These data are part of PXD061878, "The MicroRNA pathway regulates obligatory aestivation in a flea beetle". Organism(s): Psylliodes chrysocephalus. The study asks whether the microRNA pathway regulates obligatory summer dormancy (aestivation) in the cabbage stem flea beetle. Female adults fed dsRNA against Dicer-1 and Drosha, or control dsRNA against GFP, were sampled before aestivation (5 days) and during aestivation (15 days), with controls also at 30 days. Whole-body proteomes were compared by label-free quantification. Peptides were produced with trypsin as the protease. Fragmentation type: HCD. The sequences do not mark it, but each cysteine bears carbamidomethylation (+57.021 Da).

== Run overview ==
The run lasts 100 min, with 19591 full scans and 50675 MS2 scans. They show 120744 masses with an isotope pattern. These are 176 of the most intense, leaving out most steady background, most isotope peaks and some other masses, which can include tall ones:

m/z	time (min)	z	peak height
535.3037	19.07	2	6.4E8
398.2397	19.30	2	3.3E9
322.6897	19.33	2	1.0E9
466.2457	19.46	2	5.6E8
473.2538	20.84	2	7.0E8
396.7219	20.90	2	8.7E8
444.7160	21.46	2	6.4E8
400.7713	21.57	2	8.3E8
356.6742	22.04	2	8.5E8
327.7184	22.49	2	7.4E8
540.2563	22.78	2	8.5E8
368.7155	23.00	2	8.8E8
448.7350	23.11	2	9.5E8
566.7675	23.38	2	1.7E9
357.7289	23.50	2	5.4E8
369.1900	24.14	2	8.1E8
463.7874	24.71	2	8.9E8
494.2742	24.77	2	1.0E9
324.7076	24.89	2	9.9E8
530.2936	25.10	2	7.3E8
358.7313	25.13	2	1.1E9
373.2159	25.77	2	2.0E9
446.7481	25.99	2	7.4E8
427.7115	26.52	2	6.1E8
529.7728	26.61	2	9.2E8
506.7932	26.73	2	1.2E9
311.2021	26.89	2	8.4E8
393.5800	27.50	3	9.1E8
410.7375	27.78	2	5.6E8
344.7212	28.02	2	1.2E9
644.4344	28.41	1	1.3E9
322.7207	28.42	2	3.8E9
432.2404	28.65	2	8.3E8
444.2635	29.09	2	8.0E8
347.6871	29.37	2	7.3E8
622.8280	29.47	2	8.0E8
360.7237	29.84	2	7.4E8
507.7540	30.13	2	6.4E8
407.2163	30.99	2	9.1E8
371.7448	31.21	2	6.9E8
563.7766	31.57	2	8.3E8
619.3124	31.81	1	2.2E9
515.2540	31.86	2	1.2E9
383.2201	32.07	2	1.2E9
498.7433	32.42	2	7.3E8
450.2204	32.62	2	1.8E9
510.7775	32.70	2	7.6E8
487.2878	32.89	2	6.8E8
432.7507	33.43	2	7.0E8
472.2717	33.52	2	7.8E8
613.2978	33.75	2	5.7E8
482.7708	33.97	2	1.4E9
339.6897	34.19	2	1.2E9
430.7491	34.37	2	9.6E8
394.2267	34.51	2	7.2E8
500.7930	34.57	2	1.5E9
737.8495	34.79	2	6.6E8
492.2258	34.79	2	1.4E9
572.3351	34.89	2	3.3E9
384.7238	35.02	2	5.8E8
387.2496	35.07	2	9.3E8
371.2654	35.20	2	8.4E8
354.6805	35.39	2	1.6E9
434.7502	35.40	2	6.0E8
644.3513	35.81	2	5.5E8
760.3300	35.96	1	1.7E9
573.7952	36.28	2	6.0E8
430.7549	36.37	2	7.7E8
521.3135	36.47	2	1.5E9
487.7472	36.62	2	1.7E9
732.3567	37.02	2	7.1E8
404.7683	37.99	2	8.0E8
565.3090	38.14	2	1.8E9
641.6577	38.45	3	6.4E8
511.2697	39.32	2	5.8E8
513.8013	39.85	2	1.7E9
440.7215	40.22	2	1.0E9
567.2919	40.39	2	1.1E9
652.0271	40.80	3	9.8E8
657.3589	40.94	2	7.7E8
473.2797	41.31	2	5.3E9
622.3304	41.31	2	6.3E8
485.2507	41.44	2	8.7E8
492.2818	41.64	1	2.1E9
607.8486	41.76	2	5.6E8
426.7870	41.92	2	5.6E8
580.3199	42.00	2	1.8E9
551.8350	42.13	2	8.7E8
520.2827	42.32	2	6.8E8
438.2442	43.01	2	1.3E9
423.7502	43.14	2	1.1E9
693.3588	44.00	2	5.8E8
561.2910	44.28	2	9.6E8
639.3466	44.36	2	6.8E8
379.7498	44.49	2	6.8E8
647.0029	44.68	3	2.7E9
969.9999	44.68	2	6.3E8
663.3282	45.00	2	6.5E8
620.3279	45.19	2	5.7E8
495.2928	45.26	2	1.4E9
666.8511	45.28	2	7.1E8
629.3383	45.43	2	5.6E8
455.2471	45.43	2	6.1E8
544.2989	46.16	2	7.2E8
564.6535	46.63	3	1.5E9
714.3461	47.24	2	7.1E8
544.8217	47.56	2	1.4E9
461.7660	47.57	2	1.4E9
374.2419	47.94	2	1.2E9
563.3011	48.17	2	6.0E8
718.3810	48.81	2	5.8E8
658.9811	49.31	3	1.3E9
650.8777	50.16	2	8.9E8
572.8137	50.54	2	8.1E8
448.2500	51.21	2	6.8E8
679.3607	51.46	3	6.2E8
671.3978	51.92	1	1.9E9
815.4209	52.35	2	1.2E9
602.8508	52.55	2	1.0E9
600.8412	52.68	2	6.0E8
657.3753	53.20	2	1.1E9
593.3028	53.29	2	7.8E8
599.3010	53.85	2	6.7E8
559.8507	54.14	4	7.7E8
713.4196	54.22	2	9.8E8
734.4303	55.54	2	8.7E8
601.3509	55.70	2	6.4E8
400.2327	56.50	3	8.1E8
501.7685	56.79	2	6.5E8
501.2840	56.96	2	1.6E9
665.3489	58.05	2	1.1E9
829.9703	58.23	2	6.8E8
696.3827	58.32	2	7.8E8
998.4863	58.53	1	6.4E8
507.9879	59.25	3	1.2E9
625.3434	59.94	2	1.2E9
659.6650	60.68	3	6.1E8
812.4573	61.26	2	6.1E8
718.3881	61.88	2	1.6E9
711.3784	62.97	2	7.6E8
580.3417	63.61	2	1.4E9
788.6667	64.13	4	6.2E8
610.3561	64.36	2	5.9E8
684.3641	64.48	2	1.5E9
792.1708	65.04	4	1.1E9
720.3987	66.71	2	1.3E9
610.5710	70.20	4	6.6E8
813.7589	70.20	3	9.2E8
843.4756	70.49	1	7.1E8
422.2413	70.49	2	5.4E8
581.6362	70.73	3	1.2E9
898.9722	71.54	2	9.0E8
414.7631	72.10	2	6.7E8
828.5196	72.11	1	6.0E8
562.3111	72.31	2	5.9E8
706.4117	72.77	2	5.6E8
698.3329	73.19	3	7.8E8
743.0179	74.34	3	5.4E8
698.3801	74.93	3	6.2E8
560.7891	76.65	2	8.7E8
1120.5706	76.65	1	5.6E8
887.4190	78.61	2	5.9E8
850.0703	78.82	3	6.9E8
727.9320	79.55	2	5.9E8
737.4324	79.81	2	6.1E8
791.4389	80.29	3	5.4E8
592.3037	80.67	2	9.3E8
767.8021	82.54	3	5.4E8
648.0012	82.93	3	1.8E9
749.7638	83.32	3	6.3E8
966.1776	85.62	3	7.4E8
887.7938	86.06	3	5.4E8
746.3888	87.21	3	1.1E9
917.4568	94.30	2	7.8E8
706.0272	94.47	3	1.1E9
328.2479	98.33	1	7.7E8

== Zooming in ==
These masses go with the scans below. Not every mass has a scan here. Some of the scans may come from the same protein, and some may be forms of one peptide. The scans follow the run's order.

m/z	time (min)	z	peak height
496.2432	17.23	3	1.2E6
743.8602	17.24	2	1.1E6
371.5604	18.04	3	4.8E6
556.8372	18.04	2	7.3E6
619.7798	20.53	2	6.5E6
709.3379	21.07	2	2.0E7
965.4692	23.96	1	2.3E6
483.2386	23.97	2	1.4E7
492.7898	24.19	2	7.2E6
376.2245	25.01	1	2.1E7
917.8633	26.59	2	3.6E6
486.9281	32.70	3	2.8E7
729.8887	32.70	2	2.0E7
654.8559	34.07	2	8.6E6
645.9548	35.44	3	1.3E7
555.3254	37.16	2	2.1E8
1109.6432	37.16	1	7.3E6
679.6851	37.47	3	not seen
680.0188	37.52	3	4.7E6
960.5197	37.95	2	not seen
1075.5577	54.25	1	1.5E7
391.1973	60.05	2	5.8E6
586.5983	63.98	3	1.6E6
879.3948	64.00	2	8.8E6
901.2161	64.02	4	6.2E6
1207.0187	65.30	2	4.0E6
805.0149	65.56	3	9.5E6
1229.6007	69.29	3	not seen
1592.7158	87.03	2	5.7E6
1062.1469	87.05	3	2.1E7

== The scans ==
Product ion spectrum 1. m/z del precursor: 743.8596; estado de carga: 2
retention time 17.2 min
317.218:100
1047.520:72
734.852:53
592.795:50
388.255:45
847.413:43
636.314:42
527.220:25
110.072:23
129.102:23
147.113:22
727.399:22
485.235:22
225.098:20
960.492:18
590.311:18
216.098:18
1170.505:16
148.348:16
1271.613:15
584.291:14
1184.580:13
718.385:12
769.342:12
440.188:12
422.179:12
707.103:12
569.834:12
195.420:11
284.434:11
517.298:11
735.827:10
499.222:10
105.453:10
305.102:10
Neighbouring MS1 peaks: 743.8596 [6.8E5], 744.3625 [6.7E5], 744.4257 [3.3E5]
Leading candidate: SQSHSIEQSADGLK (secure, 99%)
From: PDZ and LIM domain protein Zasp (PSYICH_LOCUS8488, A0A9P0CZ39)
Peaks accounted for:
* 110.072 = imm. H
* 129.102 = y1-H2O
* 147.113 = y1
* 216.098 = b2
* 225.098 = internal SH
* 317.218 = y3
* 422.179 = b4-H2O
* 440.188 = b4
* 499.222 = a5
* 527.220 = b5
* 584.291 = y11-NH3 2+
* 590.311 = y6
* 592.795 = y11 2+
* 636.314 = y12 2+
* 718.385 = y7
* 734.852 = precursor-H2O 2+
* 769.342 = b7
* 847.413 = y8
* 960.492 = y9
* 1047.520 = y10
* 1170.505 = b11
* 1184.580 = y11
* 1271.613 = y12

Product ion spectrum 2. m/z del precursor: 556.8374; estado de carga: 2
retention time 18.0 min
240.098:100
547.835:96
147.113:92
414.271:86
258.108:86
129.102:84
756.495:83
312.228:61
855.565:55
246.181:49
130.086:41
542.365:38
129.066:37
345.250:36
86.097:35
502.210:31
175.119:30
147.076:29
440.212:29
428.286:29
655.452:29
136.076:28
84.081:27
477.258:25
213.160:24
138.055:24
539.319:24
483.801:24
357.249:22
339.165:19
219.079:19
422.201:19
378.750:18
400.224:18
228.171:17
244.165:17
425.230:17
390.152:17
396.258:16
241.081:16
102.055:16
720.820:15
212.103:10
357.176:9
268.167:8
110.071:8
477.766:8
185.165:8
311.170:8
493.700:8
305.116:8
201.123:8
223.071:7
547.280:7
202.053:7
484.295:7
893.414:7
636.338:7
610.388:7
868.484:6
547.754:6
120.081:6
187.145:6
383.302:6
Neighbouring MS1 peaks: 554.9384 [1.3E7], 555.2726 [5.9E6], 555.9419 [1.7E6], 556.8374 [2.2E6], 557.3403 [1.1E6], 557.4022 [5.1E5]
Leading candidate: EQVTLKPAVK (secure, 99%)
From: PDZ and LIM domain protein Zasp (PSYICH_LOCUS8488, A0A9P0CZ39)
Peaks accounted for:
* 84.081 = imm. K-NH3
* 86.097 = imm. L/I
* 102.055 = a1
* 129.102 = y1-H2O
* 130.086 = y1-NH3
* 147.113 = y1
* 201.123 = internal VT
* 228.171 = y2-H2O
* 240.098 = b2-H2O
* 241.081 = b2-NH3
* 246.181 = y2
* 258.108 = b2
* 268.167 = internal PAV
* 339.165 = b3-H2O
* 357.176 = b3
* 378.750 = y7 2+
* 396.258 = y4-H2O
* 414.271 = y4
* 428.286 = y8 2+
* 440.212 = b4-H2O
* 483.801 = y9-NH3 2+
* 542.365 = y5
* 547.835 = precursor-H2O 2+
* 655.452 = y6
* 756.495 = y7
* 855.565 = y8

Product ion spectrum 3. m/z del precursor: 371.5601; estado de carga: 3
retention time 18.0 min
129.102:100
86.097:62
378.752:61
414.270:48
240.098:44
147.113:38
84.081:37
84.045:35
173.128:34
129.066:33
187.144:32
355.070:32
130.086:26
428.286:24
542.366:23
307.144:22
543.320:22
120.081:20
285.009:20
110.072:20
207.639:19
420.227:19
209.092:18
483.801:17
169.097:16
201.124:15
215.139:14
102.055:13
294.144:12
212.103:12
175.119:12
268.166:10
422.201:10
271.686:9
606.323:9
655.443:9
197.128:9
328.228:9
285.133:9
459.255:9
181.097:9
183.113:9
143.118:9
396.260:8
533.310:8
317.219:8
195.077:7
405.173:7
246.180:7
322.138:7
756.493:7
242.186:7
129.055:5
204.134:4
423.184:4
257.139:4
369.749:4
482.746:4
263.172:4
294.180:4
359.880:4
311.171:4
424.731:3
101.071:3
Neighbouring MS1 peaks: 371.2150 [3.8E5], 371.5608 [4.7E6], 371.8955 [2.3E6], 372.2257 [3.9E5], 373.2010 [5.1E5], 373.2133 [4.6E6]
The same neutral mass as scan 2, in a different charge state and at about the same time. Recurring here: scan 2's y1, y2, y4, y5, y6, y7, y7 2+ and y8 2+.
Leading candidate: EQVTLKPAVK (secure, 99%)
From: PDZ and LIM domain protein Zasp (PSYICH_LOCUS8488, A0A9P0CZ39)
Peaks accounted for:
* 84.045 = imm. E-H2O
* 84.081 = imm. K-NH3
* 86.097 = imm. L/I
* 101.071 = imm. Q
* 102.055 = a1
* 129.102 = y1-H2O
* 130.086 = y1-NH3
* 147.113 = y1
* 207.639 = y4 2+
* 240.098 = b2-H2O
* 246.180 = y2
* 263.172 = y5-NH3 2+
* 268.166 = internal PAV
* 271.686 = y5 2+
* 317.219 = y3
* 328.228 = y6 2+
* 369.749 = y7-H2O 2+
* 378.752 = y7 2+
* 396.260 = y4-H2O
* 414.270 = y4
* 428.286 = y8 2+
* 483.801 = y9-NH3 2+
* 542.366 = y5
* 655.443 = y6
* 756.493 = y7

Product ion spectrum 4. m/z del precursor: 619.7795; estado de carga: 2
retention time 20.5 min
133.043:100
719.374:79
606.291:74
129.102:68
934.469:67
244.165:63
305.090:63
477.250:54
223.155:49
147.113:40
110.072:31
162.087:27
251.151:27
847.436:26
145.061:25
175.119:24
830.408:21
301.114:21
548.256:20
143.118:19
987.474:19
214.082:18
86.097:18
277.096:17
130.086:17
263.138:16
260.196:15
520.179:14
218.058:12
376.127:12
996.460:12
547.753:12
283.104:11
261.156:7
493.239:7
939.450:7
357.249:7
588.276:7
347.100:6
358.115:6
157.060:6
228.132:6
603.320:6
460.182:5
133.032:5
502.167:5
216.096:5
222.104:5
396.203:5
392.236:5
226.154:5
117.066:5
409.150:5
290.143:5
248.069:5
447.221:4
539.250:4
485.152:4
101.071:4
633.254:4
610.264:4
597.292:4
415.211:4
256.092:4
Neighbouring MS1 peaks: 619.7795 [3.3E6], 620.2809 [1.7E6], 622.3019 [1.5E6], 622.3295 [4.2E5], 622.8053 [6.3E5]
Leading candidate: SGCSQIEGCLK (secure, 99%)
From: PDZ and LIM domain protein Zasp (PSYICH_LOCUS8488, A0A9P0CZ39)
Peaks accounted for:
* 86.097 = imm. L/I
* 101.071 = imm. Q
* 117.066 = a2
* 129.102 = y1-H2O
* 130.086 = y1-NH3
* 133.043 = imm. C(cam)
* 145.061 = b2
* 147.113 = y1
* 216.096 = internal SQ
* 218.058 = internal GC
* 248.069 = internal CS
* 260.196 = y2
* 277.096 = a3
* 305.090 = b3
* 347.100 = internal EGC
* 358.115 = internal CSQ-H2O
* 376.127 = internal CSQ
* 415.211 = y7-H2O 2+
* 460.182 = internal IEGC
* 477.250 = y4
* 502.167 = b5-H2O
* 520.179 = b5
* 547.753 = y9 2+
* 588.276 = y5-H2O
* 606.291 = y5
* 633.254 = b6
* 719.374 = y6
* 830.408 = y7-NH3
* 847.436 = y7
* 934.469 = y8

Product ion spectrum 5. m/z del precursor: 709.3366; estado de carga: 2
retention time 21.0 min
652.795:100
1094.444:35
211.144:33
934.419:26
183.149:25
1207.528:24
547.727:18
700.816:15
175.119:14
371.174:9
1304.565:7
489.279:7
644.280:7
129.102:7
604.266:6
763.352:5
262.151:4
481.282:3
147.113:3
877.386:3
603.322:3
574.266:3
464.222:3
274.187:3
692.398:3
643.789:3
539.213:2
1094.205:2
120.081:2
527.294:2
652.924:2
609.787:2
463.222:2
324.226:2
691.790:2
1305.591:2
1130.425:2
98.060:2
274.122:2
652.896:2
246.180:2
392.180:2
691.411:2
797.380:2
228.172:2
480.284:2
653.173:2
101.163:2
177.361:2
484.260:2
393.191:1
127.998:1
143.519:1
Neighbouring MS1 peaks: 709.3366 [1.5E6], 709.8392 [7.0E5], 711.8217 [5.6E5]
Leading candidate: IPLCGNCNSQVR (secure, 99%)
From: PDZ and LIM domain protein Zasp (PSYICH_LOCUS8488, A0A9P0CZ39)
Peaks accounted for:
* 175.119 = y1
* 183.149 = a2
* 211.144 = b2
* 274.122 = internal LC
* 274.187 = y2
* 324.226 = b3
* 371.174 = internal PLC
* 484.260 = b4
* 489.279 = y4
* 539.213 = y9-NH3 2+
* 547.727 = y9 2+
* 603.322 = y5
* 604.266 = y10 2+
* 643.789 = y11-H2O 2+
* 644.280 = y11-NH3 2+
* 652.795 = y11 2+
* 700.816 = precursor-NH3 2+
* 763.352 = y6
* 877.386 = y7
* 934.419 = y8
* 1094.444 = y9
* 1207.528 = y10
* 1304.565 = y11

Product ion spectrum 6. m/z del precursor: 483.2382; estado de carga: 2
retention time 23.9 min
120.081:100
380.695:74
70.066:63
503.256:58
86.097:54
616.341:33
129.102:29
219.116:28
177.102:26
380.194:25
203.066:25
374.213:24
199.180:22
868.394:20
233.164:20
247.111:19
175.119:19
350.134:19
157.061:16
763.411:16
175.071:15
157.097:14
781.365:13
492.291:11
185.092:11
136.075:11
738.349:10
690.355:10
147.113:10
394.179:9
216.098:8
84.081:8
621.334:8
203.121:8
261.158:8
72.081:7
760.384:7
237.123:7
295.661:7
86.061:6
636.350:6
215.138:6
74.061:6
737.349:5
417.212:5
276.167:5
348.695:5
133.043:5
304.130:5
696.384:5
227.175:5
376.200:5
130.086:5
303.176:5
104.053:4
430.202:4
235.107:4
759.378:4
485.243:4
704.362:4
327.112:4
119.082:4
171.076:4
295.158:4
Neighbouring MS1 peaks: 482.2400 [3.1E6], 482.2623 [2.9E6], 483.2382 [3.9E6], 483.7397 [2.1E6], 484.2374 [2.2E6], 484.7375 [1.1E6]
Leading candidate: SDFLEAQR (secure, 99%)
From: PDZ and LIM domain protein Zasp (PSYICH_LOCUS8488, A0A9P0CZ39)
Peaks accounted for:
* 86.097 = imm. L/I
* 120.081 = imm. F
* 175.071 = a2
* 175.119 = y1
* 203.066 = b2
* 303.176 = y2
* 350.134 = b3
* 374.213 = y3
* 485.243 = y4-H2O
* 503.256 = y4
* 616.341 = y5
* 763.411 = y6

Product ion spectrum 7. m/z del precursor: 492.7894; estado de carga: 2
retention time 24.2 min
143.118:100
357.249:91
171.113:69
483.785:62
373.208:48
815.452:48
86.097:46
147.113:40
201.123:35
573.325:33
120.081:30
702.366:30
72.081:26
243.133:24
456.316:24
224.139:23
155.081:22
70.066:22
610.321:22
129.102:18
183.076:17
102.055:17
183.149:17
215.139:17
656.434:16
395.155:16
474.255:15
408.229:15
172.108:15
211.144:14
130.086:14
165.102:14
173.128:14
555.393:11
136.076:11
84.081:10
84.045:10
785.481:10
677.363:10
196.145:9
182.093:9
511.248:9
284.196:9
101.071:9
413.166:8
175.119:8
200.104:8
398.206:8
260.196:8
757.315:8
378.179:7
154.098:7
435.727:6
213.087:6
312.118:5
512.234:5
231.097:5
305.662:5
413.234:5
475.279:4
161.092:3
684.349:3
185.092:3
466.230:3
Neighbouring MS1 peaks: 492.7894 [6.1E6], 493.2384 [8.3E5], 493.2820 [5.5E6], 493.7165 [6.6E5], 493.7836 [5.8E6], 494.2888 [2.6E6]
Leading candidate: QAETVVPIK (secure, 99%)
From: PDZ and LIM domain protein Zasp (PSYICH_LOCUS8488, A0A9P0CZ39)
Peaks accounted for:
* 70.066 = imm. P
* 72.081 = imm. V
* 84.045 = imm. E-H2O
* 84.081 = imm. K-NH3
* 86.097 = imm. L/I
* 101.071 = a1
* 102.055 = imm. E
* 129.102 = y1-H2O
* 130.086 = y1-NH3
* 147.113 = y1
* 172.108 = a2
* 182.093 = b2-H2O
* 183.076 = b2-NH3
* 200.104 = b2
* 260.196 = y2
* 312.118 = b3-NH3
* 357.249 = y3
* 413.166 = b4-NH3
* 456.316 = y4
* 483.785 = precursor-H2O 2+
* 511.248 = b5-H2O
* 512.234 = b5-NH3
* 555.393 = y5
* 610.321 = b6-H2O
* 656.434 = y6
* 785.481 = y7

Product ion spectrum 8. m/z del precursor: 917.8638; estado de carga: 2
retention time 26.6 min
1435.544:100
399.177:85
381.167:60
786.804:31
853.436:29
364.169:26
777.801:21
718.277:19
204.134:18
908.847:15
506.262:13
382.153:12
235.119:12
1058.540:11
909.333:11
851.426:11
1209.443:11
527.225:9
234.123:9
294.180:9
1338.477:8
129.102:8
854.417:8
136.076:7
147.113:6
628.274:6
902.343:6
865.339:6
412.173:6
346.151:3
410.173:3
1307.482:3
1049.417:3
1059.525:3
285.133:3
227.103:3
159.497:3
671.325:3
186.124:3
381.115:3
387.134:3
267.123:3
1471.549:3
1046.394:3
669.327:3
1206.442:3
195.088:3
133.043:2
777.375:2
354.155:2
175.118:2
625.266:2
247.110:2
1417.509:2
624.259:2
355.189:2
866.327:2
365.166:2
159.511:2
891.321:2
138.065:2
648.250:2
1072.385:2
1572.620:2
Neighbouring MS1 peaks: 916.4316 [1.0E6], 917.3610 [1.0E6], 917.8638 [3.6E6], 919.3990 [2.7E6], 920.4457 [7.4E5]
Leading candidate: NFHPECFNCTYCGK at M+1 (secure, 99%)
From: PDZ and LIM domain protein Zasp (PSYICH_LOCUS8488, A0A9P0CZ39)
Peaks accounted for:
* 129.102 = y1-H2O
* 133.043 = imm. C(cam)
* 136.076 = imm. Y
* 147.113 = y1
* 186.124 = y2-H2O
* 204.134 = y2
* 227.103 = internal PE
* 234.123 = a2
* 235.119 = internal HP
* 285.133 = internal FH
* 346.151 = y3-H2O
* 364.169 = y3
* 381.167 = b3-H2O
* 382.153 = b3-NH3
* 387.134 = internal PEC
* 399.177 = b3
* 527.225 = y4
* 625.266 = b5
* 628.274 = y5
* 718.277 = y11 2+
* 777.801 = y12-H2O 2+
* 786.804 = y12 2+
* 902.343 = y7
* 908.847 = precursor-NH3 2+
* 1046.394 = b8
* 1049.417 = y8
* 1206.442 = b9
* 1209.443 = y9
* 1307.482 = b10
* 1338.477 = y10
* 1417.509 = y11-H2O
* 1435.544 = y11
* 1572.620 = y12

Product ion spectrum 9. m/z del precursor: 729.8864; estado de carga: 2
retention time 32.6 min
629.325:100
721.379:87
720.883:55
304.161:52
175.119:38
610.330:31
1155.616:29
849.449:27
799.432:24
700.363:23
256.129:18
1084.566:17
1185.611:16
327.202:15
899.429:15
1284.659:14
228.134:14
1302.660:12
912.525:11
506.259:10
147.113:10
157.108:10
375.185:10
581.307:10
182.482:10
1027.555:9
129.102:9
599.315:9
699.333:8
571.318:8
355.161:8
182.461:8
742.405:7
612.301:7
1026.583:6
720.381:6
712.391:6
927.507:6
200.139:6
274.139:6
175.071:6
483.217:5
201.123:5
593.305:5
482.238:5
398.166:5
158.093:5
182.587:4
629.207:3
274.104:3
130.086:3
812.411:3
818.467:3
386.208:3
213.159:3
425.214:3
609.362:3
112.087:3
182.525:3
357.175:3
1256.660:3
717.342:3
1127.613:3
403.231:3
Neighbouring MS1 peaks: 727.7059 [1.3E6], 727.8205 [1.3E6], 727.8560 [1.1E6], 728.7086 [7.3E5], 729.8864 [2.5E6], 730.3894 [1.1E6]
Leading candidate: RPLQDIGFVEER (secure, 99%)
From: PDZ and LIM domain protein Zasp (PSYICH_LOCUS8488, A0A9P0CZ39)
Peaks accounted for:
* 112.087 = imm. R-NH3
* 157.108 = y1-H2O
* 158.093 = y1-NH3
* 175.119 = y1
* 304.161 = y2
* 357.175 = internal LQD
* 593.305 = b5-NH3
* 610.330 = b5
* 720.883 = precursor-H2O 2+
* 721.379 = precursor-NH3 2+
* 849.449 = y7
* 927.507 = b8
* 1026.583 = b9
* 1155.616 = b10
* 1256.660 = a11
* 1284.659 = b11
* 1302.660 = y11
Likely co-fragmented peptide: SSVTGDLGIPEQQK, 2+, precursor 729.88. Ions: y1 147.113, b2 175.071, b3 274.139, b4 375.185, y3 403.231, y5 629.325, b8 717.342, y6 742.405, y7 799.432, y10 1084.566, y11 1185.611

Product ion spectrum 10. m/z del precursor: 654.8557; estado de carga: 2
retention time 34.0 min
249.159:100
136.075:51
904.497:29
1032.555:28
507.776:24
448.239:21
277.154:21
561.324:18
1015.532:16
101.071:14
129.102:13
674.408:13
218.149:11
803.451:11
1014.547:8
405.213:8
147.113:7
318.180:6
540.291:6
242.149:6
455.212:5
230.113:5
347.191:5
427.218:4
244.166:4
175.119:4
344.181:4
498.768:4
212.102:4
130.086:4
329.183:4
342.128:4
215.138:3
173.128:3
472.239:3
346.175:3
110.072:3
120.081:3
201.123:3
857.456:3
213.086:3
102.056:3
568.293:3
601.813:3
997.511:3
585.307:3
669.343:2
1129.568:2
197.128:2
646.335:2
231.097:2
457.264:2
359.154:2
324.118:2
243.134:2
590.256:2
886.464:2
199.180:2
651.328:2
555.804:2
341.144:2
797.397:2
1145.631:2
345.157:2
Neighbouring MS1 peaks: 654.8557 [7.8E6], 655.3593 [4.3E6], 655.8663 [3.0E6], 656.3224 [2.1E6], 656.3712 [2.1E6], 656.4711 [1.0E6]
Leading candidate: YIQTEIITEAK (secure, 99%)
From: PDZ and LIM domain protein Zasp (PSYICH_LOCUS8488, A0A9P0CZ39)
Peaks accounted for:
* 101.071 = imm. Q
* 102.056 = imm. E
* 129.102 = y1-H2O
* 130.086 = y1-NH3
* 136.075 = imm. Y
* 147.113 = y1
* 197.128 = internal IT-H2O
* 201.123 = y2-NH3
* 212.102 = internal QT-H2O
* 213.086 = internal TE-H2O
* 215.138 = internal IT
* 218.149 = y2
* 230.113 = internal QT
* 231.097 = internal TE
* 242.149 = internal IQ
* 243.134 = internal EI
* 249.159 = a2
* 277.154 = b2
* 329.183 = y3-H2O
* 341.144 = internal QTE-H2O
* 344.181 = internal TEI
* 347.191 = y3
* 359.154 = internal QTE
* 405.213 = b3
* 448.239 = y4
* 457.264 = internal TEII
* 472.239 = internal IQTE
* 507.776 = y9-H2O 2+
* 561.324 = y5
* 674.408 = y6
* 803.451 = y7
* 904.497 = y8
* 1014.547 = y9-H2O
* 1015.532 = y9-NH3
* 1032.555 = y9
* 1145.631 = y10

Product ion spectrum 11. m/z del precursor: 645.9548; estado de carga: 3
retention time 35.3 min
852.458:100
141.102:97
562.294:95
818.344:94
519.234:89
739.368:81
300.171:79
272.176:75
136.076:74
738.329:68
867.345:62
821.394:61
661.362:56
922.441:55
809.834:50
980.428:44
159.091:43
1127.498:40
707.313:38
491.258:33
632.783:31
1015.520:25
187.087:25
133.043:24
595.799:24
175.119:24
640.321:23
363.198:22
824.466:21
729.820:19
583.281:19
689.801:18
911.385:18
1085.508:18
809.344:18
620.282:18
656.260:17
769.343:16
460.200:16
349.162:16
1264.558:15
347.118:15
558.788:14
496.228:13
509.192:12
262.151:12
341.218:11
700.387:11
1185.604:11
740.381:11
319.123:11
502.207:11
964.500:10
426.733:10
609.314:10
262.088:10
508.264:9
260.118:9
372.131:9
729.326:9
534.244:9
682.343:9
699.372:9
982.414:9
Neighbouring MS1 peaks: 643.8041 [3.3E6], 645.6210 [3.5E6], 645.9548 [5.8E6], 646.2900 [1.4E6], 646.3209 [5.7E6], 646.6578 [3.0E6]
Leading candidate: IWCPNHFICSTPSCR at M+1 (secure, 99%)
From: PDZ and LIM domain protein Zasp (PSYICH_LOCUS8488, A0A9P0CZ39)
Peaks accounted for:
* 133.043 = imm. C(cam)
* 159.091 = imm. W
* 175.119 = y1
* 260.118 = y4 2+
* 272.176 = a2
* 300.171 = b2
* 319.123 = internal WC-CO
* 347.118 = internal WC
* 349.162 = internal PNH
* 372.131 = internal CPN
* 460.200 = b3
* 496.228 = internal PNHF
* 502.207 = y4-NH3
* 509.192 = internal CPNH
* 519.234 = y4
* 609.314 = internal PNHFI
* 620.282 = y5
* 632.783 = y10 2+
* 689.801 = y11 2+
* 707.313 = y6
* 729.326 = y12-H2O 2+
* 729.820 = y12-NH3 2+
* 738.329 = y12 2+
* 769.343 = internal PNHFIC
* 809.344 = y13-H2O 2+
* 809.834 = y13-NH3 2+
* 818.344 = y13 2+
* 867.345 = y7
* 911.385 = y14 2+
* 980.428 = y8
* 1127.498 = y9
* 1264.558 = y10

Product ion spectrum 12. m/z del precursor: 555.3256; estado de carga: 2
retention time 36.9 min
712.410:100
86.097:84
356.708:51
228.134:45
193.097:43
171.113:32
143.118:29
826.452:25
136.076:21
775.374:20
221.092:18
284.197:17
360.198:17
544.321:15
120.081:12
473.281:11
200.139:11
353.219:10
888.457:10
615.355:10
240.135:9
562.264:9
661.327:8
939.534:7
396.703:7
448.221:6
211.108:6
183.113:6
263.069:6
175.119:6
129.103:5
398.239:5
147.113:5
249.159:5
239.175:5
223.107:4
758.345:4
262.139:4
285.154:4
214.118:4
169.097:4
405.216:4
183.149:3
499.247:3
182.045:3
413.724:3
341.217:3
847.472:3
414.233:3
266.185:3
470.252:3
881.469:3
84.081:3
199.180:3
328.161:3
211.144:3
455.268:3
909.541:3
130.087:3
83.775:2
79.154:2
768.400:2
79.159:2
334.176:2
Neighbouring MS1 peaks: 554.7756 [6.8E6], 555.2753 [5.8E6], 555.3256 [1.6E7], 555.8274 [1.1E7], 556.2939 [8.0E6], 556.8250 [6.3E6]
Leading candidate: GILNPAAIGGAR (secure, 99%)
From: PDZ and LIM domain protein Zasp (PSYICH_LOCUS8488, A0A9P0CZ39)
Peaks accounted for:
* 86.097 = imm. L/I
* 143.118 = a2
* 169.097 = internal PA
* 171.113 = b2
* 175.119 = y1
* 200.139 = internal LN-CO
* 228.134 = internal LN
* 240.135 = internal PAA
* 266.185 = b3-H2O
* 284.197 = b3
* 341.217 = internal ILN
* 353.219 = internal PAAI
* 356.708 = y8 2+
* 360.198 = y4
* 398.239 = b4
* 405.216 = y9-NH3 2+
* 473.281 = y5
* 544.321 = y6
* 615.355 = y7
* 712.410 = y8
* 826.452 = y9
* 847.472 = b10-NH3
* 939.534 = y10

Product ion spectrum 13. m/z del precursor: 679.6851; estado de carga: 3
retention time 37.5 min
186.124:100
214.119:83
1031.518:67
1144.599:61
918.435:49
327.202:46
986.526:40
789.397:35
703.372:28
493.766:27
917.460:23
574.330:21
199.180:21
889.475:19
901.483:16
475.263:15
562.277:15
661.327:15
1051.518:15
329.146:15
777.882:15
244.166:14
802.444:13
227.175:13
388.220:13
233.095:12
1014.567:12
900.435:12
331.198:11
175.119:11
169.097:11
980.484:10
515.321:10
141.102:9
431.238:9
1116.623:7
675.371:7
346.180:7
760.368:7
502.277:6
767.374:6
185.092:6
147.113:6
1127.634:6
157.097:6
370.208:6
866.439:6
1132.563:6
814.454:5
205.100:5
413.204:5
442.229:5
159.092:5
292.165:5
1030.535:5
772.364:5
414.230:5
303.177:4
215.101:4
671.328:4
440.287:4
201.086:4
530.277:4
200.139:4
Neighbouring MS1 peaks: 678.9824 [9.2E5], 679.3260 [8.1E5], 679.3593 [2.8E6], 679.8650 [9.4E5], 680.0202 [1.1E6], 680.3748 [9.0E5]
Leading candidate: KYPFSGSVNAPSVEVSNVR (secure, 99%)
From: PDZ and LIM domain protein Zasp (PSYICH_LOCUS8488, A0A9P0CZ39)
Peaks accounted for:
* 175.119 = y1
* 292.165 = b2
* 413.204 = internal PSVE
* 475.263 = y4
* 493.766 = y9 2+
* 574.330 = y5
* 703.372 = y6
* 767.374 = b7
* 802.444 = y7
* 866.439 = b8
* 889.475 = y8
* 980.484 = b9
* 986.526 = y9
* 1051.518 = b10
Likely co-fragmented peptide: NVIIEQSWGSPK, 2+, precursor 679.36. Ions: y1 147.113, b2 214.119, y2 244.166, b3 327.202, y3 331.198, y4 388.220, b4 440.287, y6 661.327, y8 918.435, y9 1031.518, y10 1144.599

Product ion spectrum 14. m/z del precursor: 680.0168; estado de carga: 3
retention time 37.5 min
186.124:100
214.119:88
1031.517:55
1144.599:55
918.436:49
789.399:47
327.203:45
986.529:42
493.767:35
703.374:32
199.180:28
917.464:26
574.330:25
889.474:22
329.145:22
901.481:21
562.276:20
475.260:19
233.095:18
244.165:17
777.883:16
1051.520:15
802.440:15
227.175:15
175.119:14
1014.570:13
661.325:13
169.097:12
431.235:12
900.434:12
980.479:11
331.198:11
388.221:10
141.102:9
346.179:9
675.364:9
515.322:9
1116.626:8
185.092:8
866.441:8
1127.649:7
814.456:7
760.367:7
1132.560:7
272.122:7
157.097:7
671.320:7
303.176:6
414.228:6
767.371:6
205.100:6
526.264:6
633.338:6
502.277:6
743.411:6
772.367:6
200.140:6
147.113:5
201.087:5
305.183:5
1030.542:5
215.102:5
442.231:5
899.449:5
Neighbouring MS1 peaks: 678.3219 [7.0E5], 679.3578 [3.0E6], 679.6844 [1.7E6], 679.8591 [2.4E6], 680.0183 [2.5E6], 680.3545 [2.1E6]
Leading candidate: KYPFSGSVNAPSVEVSNVR at M+1 (secure, 99%)
From: PDZ and LIM domain protein Zasp (PSYICH_LOCUS8488, A0A9P0CZ39)
Peaks accounted for:
* 175.119 = y1
* 475.260 = y4
* 493.767 = y9 2+
* 526.264 = b10 2+
* 574.330 = y5
* 703.374 = y6
* 767.371 = b7
* 802.440 = y7
* 866.441 = b8
* 889.474 = y8
* 980.479 = b9
* 986.529 = y9
* 1051.520 = b10

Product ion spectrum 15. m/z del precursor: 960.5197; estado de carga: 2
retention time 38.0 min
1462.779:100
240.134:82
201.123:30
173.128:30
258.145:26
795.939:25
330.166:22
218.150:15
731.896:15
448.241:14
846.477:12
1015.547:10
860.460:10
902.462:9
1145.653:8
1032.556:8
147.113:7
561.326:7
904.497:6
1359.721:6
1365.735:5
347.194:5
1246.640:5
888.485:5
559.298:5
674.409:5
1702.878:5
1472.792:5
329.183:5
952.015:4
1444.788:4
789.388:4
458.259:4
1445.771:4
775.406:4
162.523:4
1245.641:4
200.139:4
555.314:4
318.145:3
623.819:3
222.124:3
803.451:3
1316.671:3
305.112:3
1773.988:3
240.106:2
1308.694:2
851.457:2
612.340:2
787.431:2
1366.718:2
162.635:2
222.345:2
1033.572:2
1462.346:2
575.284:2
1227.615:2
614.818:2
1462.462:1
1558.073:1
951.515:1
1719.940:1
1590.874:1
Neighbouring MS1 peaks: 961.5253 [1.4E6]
Relative to scan 10, the neutral mass is about 611.33 Da heavier. Shared peaks include scan 10's y3, y4, y5, y6, y7, y8, y9 and y10. Shifted by that mass: that scan's b2 to 888.485 (b8 here).
Leading candidate: SIEKPGYIQTEIITEAK (secure, 99%)
From: PDZ and LIM domain protein Zasp (PSYICH_LOCUS8488, A0A9P0CZ39)
Peaks accounted for:
* 147.113 = y1
* 173.128 = a2
* 200.139 = y2-H2O
* 201.123 = b2
* 218.150 = y2
* 240.134 = internal EK-H2O
* 258.145 = internal EK
* 318.145 = internal PGY
* 329.183 = y3-H2O
* 330.166 = b3
* 347.194 = y3
* 448.241 = y4
* 458.259 = b4
* 555.314 = b5
* 559.298 = b10 2+
* 561.326 = y5
* 612.340 = b6
* 614.818 = b11-H2O 2+
* 623.819 = b11 2+
* 674.409 = y6
* 731.896 = y13 2+
* 775.406 = b7
* 787.431 = b14 2+
* 795.939 = y14 2+
* 803.451 = y7
* 851.457 = y15-H2O 2+
* 860.460 = y15 2+
* 888.485 = b8
* 904.497 = y8
* 951.515 = precursor-H2O 2+
* 952.015 = precursor-NH3 2+
* 1015.547 = y9-NH3
* 1032.556 = y9
* 1145.653 = y10
* 1246.640 = b11
* 1308.694 = y11
* 1359.721 = b12
* 1365.735 = y12
* 1444.788 = y13-H2O
* 1445.771 = y13-NH3
* 1462.779 = y13
* 1472.792 = b13
* 1590.874 = y14
* 1702.878 = b15
* 1719.940 = y15

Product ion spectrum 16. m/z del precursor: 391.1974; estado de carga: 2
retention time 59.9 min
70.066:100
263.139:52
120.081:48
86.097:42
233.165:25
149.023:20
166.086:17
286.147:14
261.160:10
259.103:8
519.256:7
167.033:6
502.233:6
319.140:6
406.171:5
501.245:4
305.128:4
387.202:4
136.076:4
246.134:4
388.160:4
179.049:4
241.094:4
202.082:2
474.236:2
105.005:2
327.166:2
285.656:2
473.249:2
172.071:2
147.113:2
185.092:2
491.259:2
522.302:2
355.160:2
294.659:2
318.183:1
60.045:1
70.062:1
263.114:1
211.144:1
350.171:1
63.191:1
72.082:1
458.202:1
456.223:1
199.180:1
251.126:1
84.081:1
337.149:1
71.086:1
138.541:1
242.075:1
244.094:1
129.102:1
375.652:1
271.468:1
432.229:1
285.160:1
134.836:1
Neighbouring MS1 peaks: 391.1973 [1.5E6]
Leading candidate: LFGNSPF (probable, 90%)
From: PDZ and LIM domain protein Zasp (PSYICH_LOCUS8488, A0A9P0CZ39)
Peaks accounted for:
* 60.045 = imm. S
* 70.066 = imm. P
* 86.097 = imm. L/I
* 120.081 = imm. F
* 166.086 = y1
* 172.071 = internal GN
* 185.092 = internal SP
* 202.082 = internal NS
* 233.165 = a2
* 241.094 = internal GNS-H2O
* 259.103 = internal GNS
* 261.160 = b2
* 263.139 = y2
* 318.183 = b3
* 319.140 = internal FGN
* 350.171 = y3
* 406.171 = internal FGNS
* 432.229 = b4
* 491.259 = a5
* 501.245 = b5-H2O
* 502.233 = b5-NH3
* 519.256 = b5

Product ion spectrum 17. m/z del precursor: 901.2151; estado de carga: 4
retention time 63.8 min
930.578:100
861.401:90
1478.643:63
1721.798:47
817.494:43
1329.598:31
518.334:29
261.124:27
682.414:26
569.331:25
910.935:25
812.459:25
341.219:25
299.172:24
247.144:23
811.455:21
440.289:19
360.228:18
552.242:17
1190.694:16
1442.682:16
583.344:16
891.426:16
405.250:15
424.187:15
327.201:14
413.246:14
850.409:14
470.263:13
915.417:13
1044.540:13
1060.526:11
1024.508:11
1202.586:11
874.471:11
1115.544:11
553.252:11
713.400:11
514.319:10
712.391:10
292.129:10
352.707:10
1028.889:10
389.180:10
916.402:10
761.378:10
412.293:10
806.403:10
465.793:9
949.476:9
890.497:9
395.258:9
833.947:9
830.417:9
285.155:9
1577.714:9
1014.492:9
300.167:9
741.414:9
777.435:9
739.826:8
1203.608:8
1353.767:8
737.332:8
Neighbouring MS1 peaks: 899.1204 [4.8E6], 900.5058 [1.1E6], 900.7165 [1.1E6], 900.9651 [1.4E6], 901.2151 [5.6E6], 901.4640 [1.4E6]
Leading candidate: IGNKPPPILPYYQANLVPQYMSATHSNVFDPK at M+2 (secure, 98%)
From: PDZ and LIM domain protein Zasp (PSYICH_LOCUS8488, A0A9P0CZ39)
Peaks accounted for:
* 247.144 = b5-NH3 2+
* 261.124 = internal PY
* 285.155 = b3
* 292.129 = internal YQ
* 299.172 = internal ANL
* 300.167 = internal GNK
* 327.201 = internal NLV
* 352.707 = b7 2+
* 389.180 = internal PQY
* 405.250 = internal PPPI
* 413.246 = b4
* 424.187 = internal PYY
* 465.793 = b9 2+
* 514.319 = b10 2+
* 518.334 = internal PPPIL
* 552.242 = internal PYYQ
* 741.414 = b13 2+
* 806.403 = y7
* 817.494 = b8
* 833.947 = b15 2+
* 861.401 = y15 2+
* 890.497 = b16 2+
* 910.935 = y16 2+
* 930.578 = b9
* 1024.508 = y18 2+
* 1115.544 = y10
* 1190.694 = b11
* 1202.586 = y11
* 1353.767 = b12
* 1721.798 = y15

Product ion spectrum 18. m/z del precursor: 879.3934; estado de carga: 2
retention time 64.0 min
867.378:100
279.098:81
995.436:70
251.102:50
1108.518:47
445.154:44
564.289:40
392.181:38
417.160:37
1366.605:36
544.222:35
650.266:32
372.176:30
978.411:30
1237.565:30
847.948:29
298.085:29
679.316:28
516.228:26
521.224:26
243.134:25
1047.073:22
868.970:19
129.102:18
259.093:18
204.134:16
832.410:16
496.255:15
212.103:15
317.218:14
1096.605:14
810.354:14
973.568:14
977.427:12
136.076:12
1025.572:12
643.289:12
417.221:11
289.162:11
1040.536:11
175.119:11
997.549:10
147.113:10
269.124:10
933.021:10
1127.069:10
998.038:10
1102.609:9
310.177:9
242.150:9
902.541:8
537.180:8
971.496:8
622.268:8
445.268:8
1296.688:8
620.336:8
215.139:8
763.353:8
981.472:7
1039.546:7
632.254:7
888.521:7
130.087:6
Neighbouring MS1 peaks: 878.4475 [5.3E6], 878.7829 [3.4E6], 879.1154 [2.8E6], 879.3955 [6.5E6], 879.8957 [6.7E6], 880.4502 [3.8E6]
Leading candidate: DYIEEIQGMDFQNR (secure, 99%)
From: PDZ and LIM domain protein Zasp (PSYICH_LOCUS8488, A0A9P0CZ39)
Peaks accounted for:
* 136.076 = imm. Y
* 175.119 = y1
* 215.139 = internal IE-CO
* 242.150 = internal IQ
* 243.134 = internal IE
* 251.102 = a2
* 259.093 = internal EE
* 279.098 = b2
* 289.162 = y2
* 372.176 = internal IEE
* 392.181 = b3
* 417.221 = y3
* 521.224 = b4
* 564.289 = y4
* 622.268 = a5
* 632.254 = b5-H2O
* 650.266 = b5
* 679.316 = y5
* 763.353 = b6
* 810.354 = y6
* 867.378 = y7
* 977.427 = y8-H2O
* 978.411 = y8-NH3
* 995.436 = y8
* 1108.518 = y9
* 1237.565 = y10
* 1366.605 = y11

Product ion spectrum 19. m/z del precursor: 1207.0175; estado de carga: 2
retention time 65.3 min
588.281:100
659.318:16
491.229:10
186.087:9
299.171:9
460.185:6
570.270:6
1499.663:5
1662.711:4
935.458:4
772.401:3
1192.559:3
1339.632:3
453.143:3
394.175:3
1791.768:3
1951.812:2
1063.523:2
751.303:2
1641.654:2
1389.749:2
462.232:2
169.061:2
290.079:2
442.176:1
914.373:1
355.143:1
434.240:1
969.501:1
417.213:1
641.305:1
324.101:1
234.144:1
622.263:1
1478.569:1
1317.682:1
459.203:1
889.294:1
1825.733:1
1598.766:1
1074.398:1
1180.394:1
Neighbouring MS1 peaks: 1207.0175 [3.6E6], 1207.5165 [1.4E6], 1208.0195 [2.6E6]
Leading candidate: GQLYCEYCFEQYLAPPCSK (secure, 99%)
From: PDZ and LIM domain protein Zasp (PSYICH_LOCUS8488, A0A9P0CZ39)
Peaks accounted for:
* 169.061 = b2-NH3
* 186.087 = b2
* 234.144 = y2
* 290.079 = internal CE
* 299.171 = b3
* 324.101 = internal YC
* 355.143 = internal PPC
* 394.175 = y3
* 434.240 = a4
* 442.176 = internal PPCS
* 453.143 = internal YCE
* 462.232 = b4
* 491.229 = y4
* 570.270 = y5-H2O
* 588.281 = y5
* 622.263 = b5
* 641.305 = y6-H2O
* 659.318 = y6
* 751.303 = b6
* 772.401 = y7
* 914.373 = b7
* 935.458 = y8
* 1063.523 = y9
* 1074.398 = b8
* 1192.559 = y10
* 1339.632 = y11
* 1478.569 = b11
* 1499.663 = y12
* 1662.711 = y13
* 1791.768 = y14
* 1825.733 = b14
* 1951.812 = y15

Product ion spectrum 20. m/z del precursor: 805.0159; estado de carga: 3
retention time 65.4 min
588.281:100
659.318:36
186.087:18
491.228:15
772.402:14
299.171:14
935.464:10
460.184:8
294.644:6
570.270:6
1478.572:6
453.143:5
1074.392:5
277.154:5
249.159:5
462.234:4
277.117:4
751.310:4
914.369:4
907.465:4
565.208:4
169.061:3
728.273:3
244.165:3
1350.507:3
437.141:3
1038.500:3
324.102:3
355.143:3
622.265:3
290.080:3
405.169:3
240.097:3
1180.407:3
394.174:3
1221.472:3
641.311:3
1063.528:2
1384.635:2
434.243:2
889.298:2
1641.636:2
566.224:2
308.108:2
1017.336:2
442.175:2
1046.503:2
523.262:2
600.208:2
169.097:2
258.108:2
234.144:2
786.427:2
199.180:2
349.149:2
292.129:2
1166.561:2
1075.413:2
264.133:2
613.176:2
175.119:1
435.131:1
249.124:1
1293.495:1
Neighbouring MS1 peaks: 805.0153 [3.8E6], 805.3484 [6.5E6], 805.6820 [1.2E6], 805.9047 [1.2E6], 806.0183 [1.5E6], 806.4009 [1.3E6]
The same neutral mass as scan 19, in a different charge state and at about the same time. Shared peaks include that scan's y2, y3, y4, y5, y6, y7, y8 and y9.
Leading candidate: GQLYCEYCFEQYLAPPCSK (secure, 99%)
From: PDZ and LIM domain protein Zasp (PSYICH_LOCUS8488, A0A9P0CZ39)
Peaks accounted for:
* 169.061 = b2-NH3
* 169.097 = internal AP
* 186.087 = b2
* 234.144 = y2
* 240.097 = internal EQ-H2O
* 249.124 = internal FE-CO
* 249.159 = internal LY-CO
* 258.108 = internal EQ
* 264.133 = internal QY-CO
* 277.117 = internal FE
* 277.154 = internal LY
* 290.080 = internal CE
* 292.129 = internal QY
* 294.644 = y5 2+
* 299.171 = b3
* 308.108 = internal CF
* 324.102 = internal YC
* 355.143 = internal PPC
* 394.174 = y3
* 434.243 = a4
* 435.131 = internal YCE-H2O
* 442.175 = internal PPCS
* 453.143 = internal YCE
* 462.234 = b4
* 491.228 = y4
* 523.262 = y9-H2O 2+
* 565.208 = internal CFEQ
* 566.224 = internal LYCE
* 570.270 = y5-H2O
* 588.281 = y5
* 600.208 = internal EYCF
* 613.176 = internal CEYC
* 622.265 = b5
* 641.311 = y6-H2O
* 659.318 = y6
* 751.310 = b6
* 772.402 = y7
* 914.369 = b7
* 935.464 = y8
* 1046.503 = y9-NH3
* 1063.528 = y9
* 1074.392 = b8
* 1221.472 = b9
* 1350.507 = b10
* 1478.572 = b11
* 1641.636 = b12

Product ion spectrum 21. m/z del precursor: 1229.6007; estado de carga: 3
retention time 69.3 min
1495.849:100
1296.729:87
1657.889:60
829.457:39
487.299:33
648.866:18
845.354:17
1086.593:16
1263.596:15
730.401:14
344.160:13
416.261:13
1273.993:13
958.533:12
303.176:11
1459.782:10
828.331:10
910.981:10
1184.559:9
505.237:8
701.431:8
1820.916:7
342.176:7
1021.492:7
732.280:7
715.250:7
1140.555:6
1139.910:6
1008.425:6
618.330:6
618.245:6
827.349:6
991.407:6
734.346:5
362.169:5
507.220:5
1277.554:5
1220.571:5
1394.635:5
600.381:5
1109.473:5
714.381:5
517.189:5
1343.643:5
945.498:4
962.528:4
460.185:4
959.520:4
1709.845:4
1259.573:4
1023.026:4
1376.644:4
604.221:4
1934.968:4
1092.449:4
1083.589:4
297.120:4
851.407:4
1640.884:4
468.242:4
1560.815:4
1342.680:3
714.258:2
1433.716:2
Leading candidate: ASDENSQIYTSVVQTQNYPTYPIQEQTIALQR at M+1 (outside chance, 35%); or ASDENSQIYTSVVQTQN[Deamidated]YPTYPIQEQTIALQR (outside chance, 30%); or ASDENSQIYTSVVQTQ[Deamidated]NYPTYPIQEQTIALQR (outside chance, 15%); or ASDENSQIYTSVVQ[Deamidated]TQNYPTYPIQEQTIALQR (outside chance, 15%)
The 1 Da shift has two readings: isotope or deamidation.
From: PDZ and LIM domain protein Zasp (PSYICH_LOCUS8488, A0A9P0CZ39)
Peaks accounted for (top candidate):
* 303.176 = y2
* 344.160 = internal YPT-H2O
* 362.169 = internal YPT
* 416.261 = y3
* 468.242 = internal PIQE
* 487.299 = y4
* 507.220 = internal TQNY
* 517.189 = b5
* 600.381 = y5
* 604.221 = b6
* 648.866 = y11 2+
* 701.431 = y6
* 714.258 = b7-H2O
* 715.250 = b7-NH3
* 730.401 = y12 2+
* 732.280 = b7
* 827.349 = b8-H2O
* 828.331 = b8-NH3
* 829.457 = y14 2+
* 845.354 = b8
* 910.981 = y15 2+
* 958.533 = y8
* 991.407 = b9-NH3
* 1008.425 = b9
* 1023.026 = y17-H2O 2+
* 1086.593 = y9
* 1092.449 = b10-NH3
* 1109.473 = b10
* 1277.554 = b12-H2O
* 1296.729 = y11
* 1376.644 = b13-H2O
* 1394.635 = b13
* 1459.782 = y12
* 1560.815 = y13
* 1640.884 = y14-NH3
* 1657.889 = y14
* 1934.968 = y16

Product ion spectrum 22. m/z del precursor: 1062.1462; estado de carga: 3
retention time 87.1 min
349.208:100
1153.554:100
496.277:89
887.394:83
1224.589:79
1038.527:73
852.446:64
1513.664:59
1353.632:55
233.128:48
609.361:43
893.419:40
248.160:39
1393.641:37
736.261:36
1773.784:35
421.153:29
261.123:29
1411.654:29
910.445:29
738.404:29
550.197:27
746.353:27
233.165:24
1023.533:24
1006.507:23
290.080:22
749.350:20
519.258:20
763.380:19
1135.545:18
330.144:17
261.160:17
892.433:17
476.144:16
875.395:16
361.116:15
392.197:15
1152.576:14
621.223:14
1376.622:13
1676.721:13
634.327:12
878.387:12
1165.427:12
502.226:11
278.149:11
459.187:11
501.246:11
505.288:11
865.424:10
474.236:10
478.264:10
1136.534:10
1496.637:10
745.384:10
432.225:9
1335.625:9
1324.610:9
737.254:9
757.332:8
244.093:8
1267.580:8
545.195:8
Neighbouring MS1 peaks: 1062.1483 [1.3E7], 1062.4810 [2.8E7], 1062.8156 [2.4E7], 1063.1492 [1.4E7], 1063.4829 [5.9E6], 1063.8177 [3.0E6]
Relative to scan 16, the neutral mass is about 2403.04 Da heavier. Shared peaks include that scan's b2, b4 and b5.
Leading candidate: LFGNSPFFLEDGSPYCEADWNELFTTK (secure, 99%)
From: PDZ and LIM domain protein Zasp (PSYICH_LOCUS8488, A0A9P0CZ39)
Peaks accounted for:
* 233.128 = internal PY-CO
* 233.165 = a2
* 244.093 = internal NE
* 248.160 = y2
* 261.123 = internal PY
* 261.160 = b2
* 290.080 = internal CE
* 349.208 = y3
* 361.116 = internal CEA
* 392.197 = internal PFF
* 421.153 = internal PYC
* 432.225 = b4
* 476.144 = internal CEAD
* 478.264 = y4-H2O
* 496.277 = y4
* 501.246 = b5-H2O
* 502.226 = b5-NH3
* 519.258 = b5
* 550.197 = internal PYCE
* 609.361 = y5
* 634.327 = internal PFFLE
* 736.261 = internal PYCEAD
* 738.404 = y6
* 746.353 = b7-NH3
* 749.350 = internal PFFLED
* 757.332 = y12 2+
* 763.380 = b7
* 852.446 = y7
* 878.387 = y14-H2O 2+
* 887.394 = y14 2+
* 892.433 = b8-H2O
* 893.419 = b8-NH3
* 910.445 = b8
* 1006.507 = b9-NH3
* 1023.533 = b9
* 1038.527 = y8
* 1135.545 = b10-NH3
* 1136.534 = y9-NH3
* 1152.576 = b10
* 1153.554 = y9
* 1224.589 = y10
* 1324.610 = b12
* 1335.625 = y11-H2O
* 1353.632 = y11
* 1393.641 = b13-H2O
* 1411.654 = b13
* 1496.637 = y12-NH3
* 1513.664 = y12
* 1676.721 = y13
* 1773.784 = y14

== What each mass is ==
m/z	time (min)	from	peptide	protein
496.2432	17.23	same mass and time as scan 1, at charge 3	SQSHSIEQSADGLK	PDZ and LIM domain protein Zasp (A0A9P0CZ39)
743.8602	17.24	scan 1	SQSHSIEQSADGLK	PDZ and LIM domain protein Zasp (A0A9P0CZ39)
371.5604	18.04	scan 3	EQVTLKPAVK	PDZ and LIM domain protein Zasp (A0A9P0CZ39)
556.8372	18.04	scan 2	EQVTLKPAVK	PDZ and LIM domain protein Zasp (A0A9P0CZ39)
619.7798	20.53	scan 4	SGCSQIEGCLK	PDZ and LIM domain protein Zasp (A0A9P0CZ39)
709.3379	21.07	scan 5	IPLCGNCNSQVR	PDZ and LIM domain protein Zasp (A0A9P0CZ39)
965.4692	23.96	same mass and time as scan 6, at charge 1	SDFLEAQR	PDZ and LIM domain protein Zasp (A0A9P0CZ39)
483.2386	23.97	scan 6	SDFLEAQR	PDZ and LIM domain protein Zasp (A0A9P0CZ39)
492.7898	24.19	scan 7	QAETVVPIK	PDZ and LIM domain protein Zasp (A0A9P0CZ39)
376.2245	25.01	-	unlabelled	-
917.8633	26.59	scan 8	NFHPECFNCTYCGK at M+1	PDZ and LIM domain protein Zasp (A0A9P0CZ39)
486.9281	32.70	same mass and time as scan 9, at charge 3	RPLQDIGFVEER	PDZ and LIM domain protein Zasp (A0A9P0CZ39)
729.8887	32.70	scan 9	RPLQDIGFVEER	PDZ and LIM domain protein Zasp (A0A9P0CZ39)
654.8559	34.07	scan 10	YIQTEIITEAK	PDZ and LIM domain protein Zasp (A0A9P0CZ39)
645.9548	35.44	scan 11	IWCPNHFICSTPSCR at M+1	PDZ and LIM domain protein Zasp (A0A9P0CZ39)
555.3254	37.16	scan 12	GILNPAAIGGAR	PDZ and LIM domain protein Zasp (A0A9P0CZ39)
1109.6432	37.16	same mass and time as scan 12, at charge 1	GILNPAAIGGAR	PDZ and LIM domain protein Zasp (A0A9P0CZ39)
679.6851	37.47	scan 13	KYPFSGSVNAPSVEVSNVR	PDZ and LIM domain protein Zasp (A0A9P0CZ39)
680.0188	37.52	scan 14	KYPFSGSVNAPSVEVSNVR at M+1	PDZ and LIM domain protein Zasp (A0A9P0CZ39)
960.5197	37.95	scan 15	SIEKPGYIQTEIITEAK	PDZ and LIM domain protein Zasp (A0A9P0CZ39)
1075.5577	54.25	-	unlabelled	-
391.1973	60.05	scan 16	LFGNSPF	PDZ and LIM domain protein Zasp (A0A9P0CZ39)
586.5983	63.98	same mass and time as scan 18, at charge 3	DYIEEIQGMDFQNR	PDZ and LIM domain protein Zasp (A0A9P0CZ39)
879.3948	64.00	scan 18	DYIEEIQGMDFQNR	PDZ and LIM domain protein Zasp (A0A9P0CZ39)
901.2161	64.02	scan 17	IGNKPPPILPYYQANLVPQYMSATHSNVFDPK at M+2	PDZ and LIM domain protein Zasp (A0A9P0CZ39)
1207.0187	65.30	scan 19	GQLYCEYCFEQYLAPPCSK	PDZ and LIM domain protein Zasp (A0A9P0CZ39)
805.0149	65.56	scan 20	GQLYCEYCFEQYLAPPCSK	PDZ and LIM domain protein Zasp (A0A9P0CZ39)
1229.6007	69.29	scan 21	ASDENSQIYTSVVQTQNYPTYPIQEQTIALQR at M+1 (uncertain)	PDZ and LIM domain protein Zasp (A0A9P0CZ39)
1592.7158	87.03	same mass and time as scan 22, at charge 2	LFGNSPFFLEDGSPYCEADWNELFTTK	PDZ and LIM domain protein Zasp (A0A9P0CZ39)
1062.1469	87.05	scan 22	LFGNSPFFLEDGSPYCEADWNELFTTK	PDZ and LIM domain protein Zasp (A0A9P0CZ39)

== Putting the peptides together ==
- Scans 1, 2, 3, 4, 5, 6, 7, 8, 9, 10, 11, 12, 13, 14, 15, 16, 17, 18, 19, 20, 21 and 22: 19 peptides of PDZ and LIM domain protein Zasp (PSYICH_LOCUS8488, A0A9P0CZ39). These scans cover residues 835-851, 871-889, 994-1025, 1096-1149, 1181-1194, 1226-1244, 1260-1270, 1356-1379, 1389-1434 and 1450-1490 of its 1545 residues.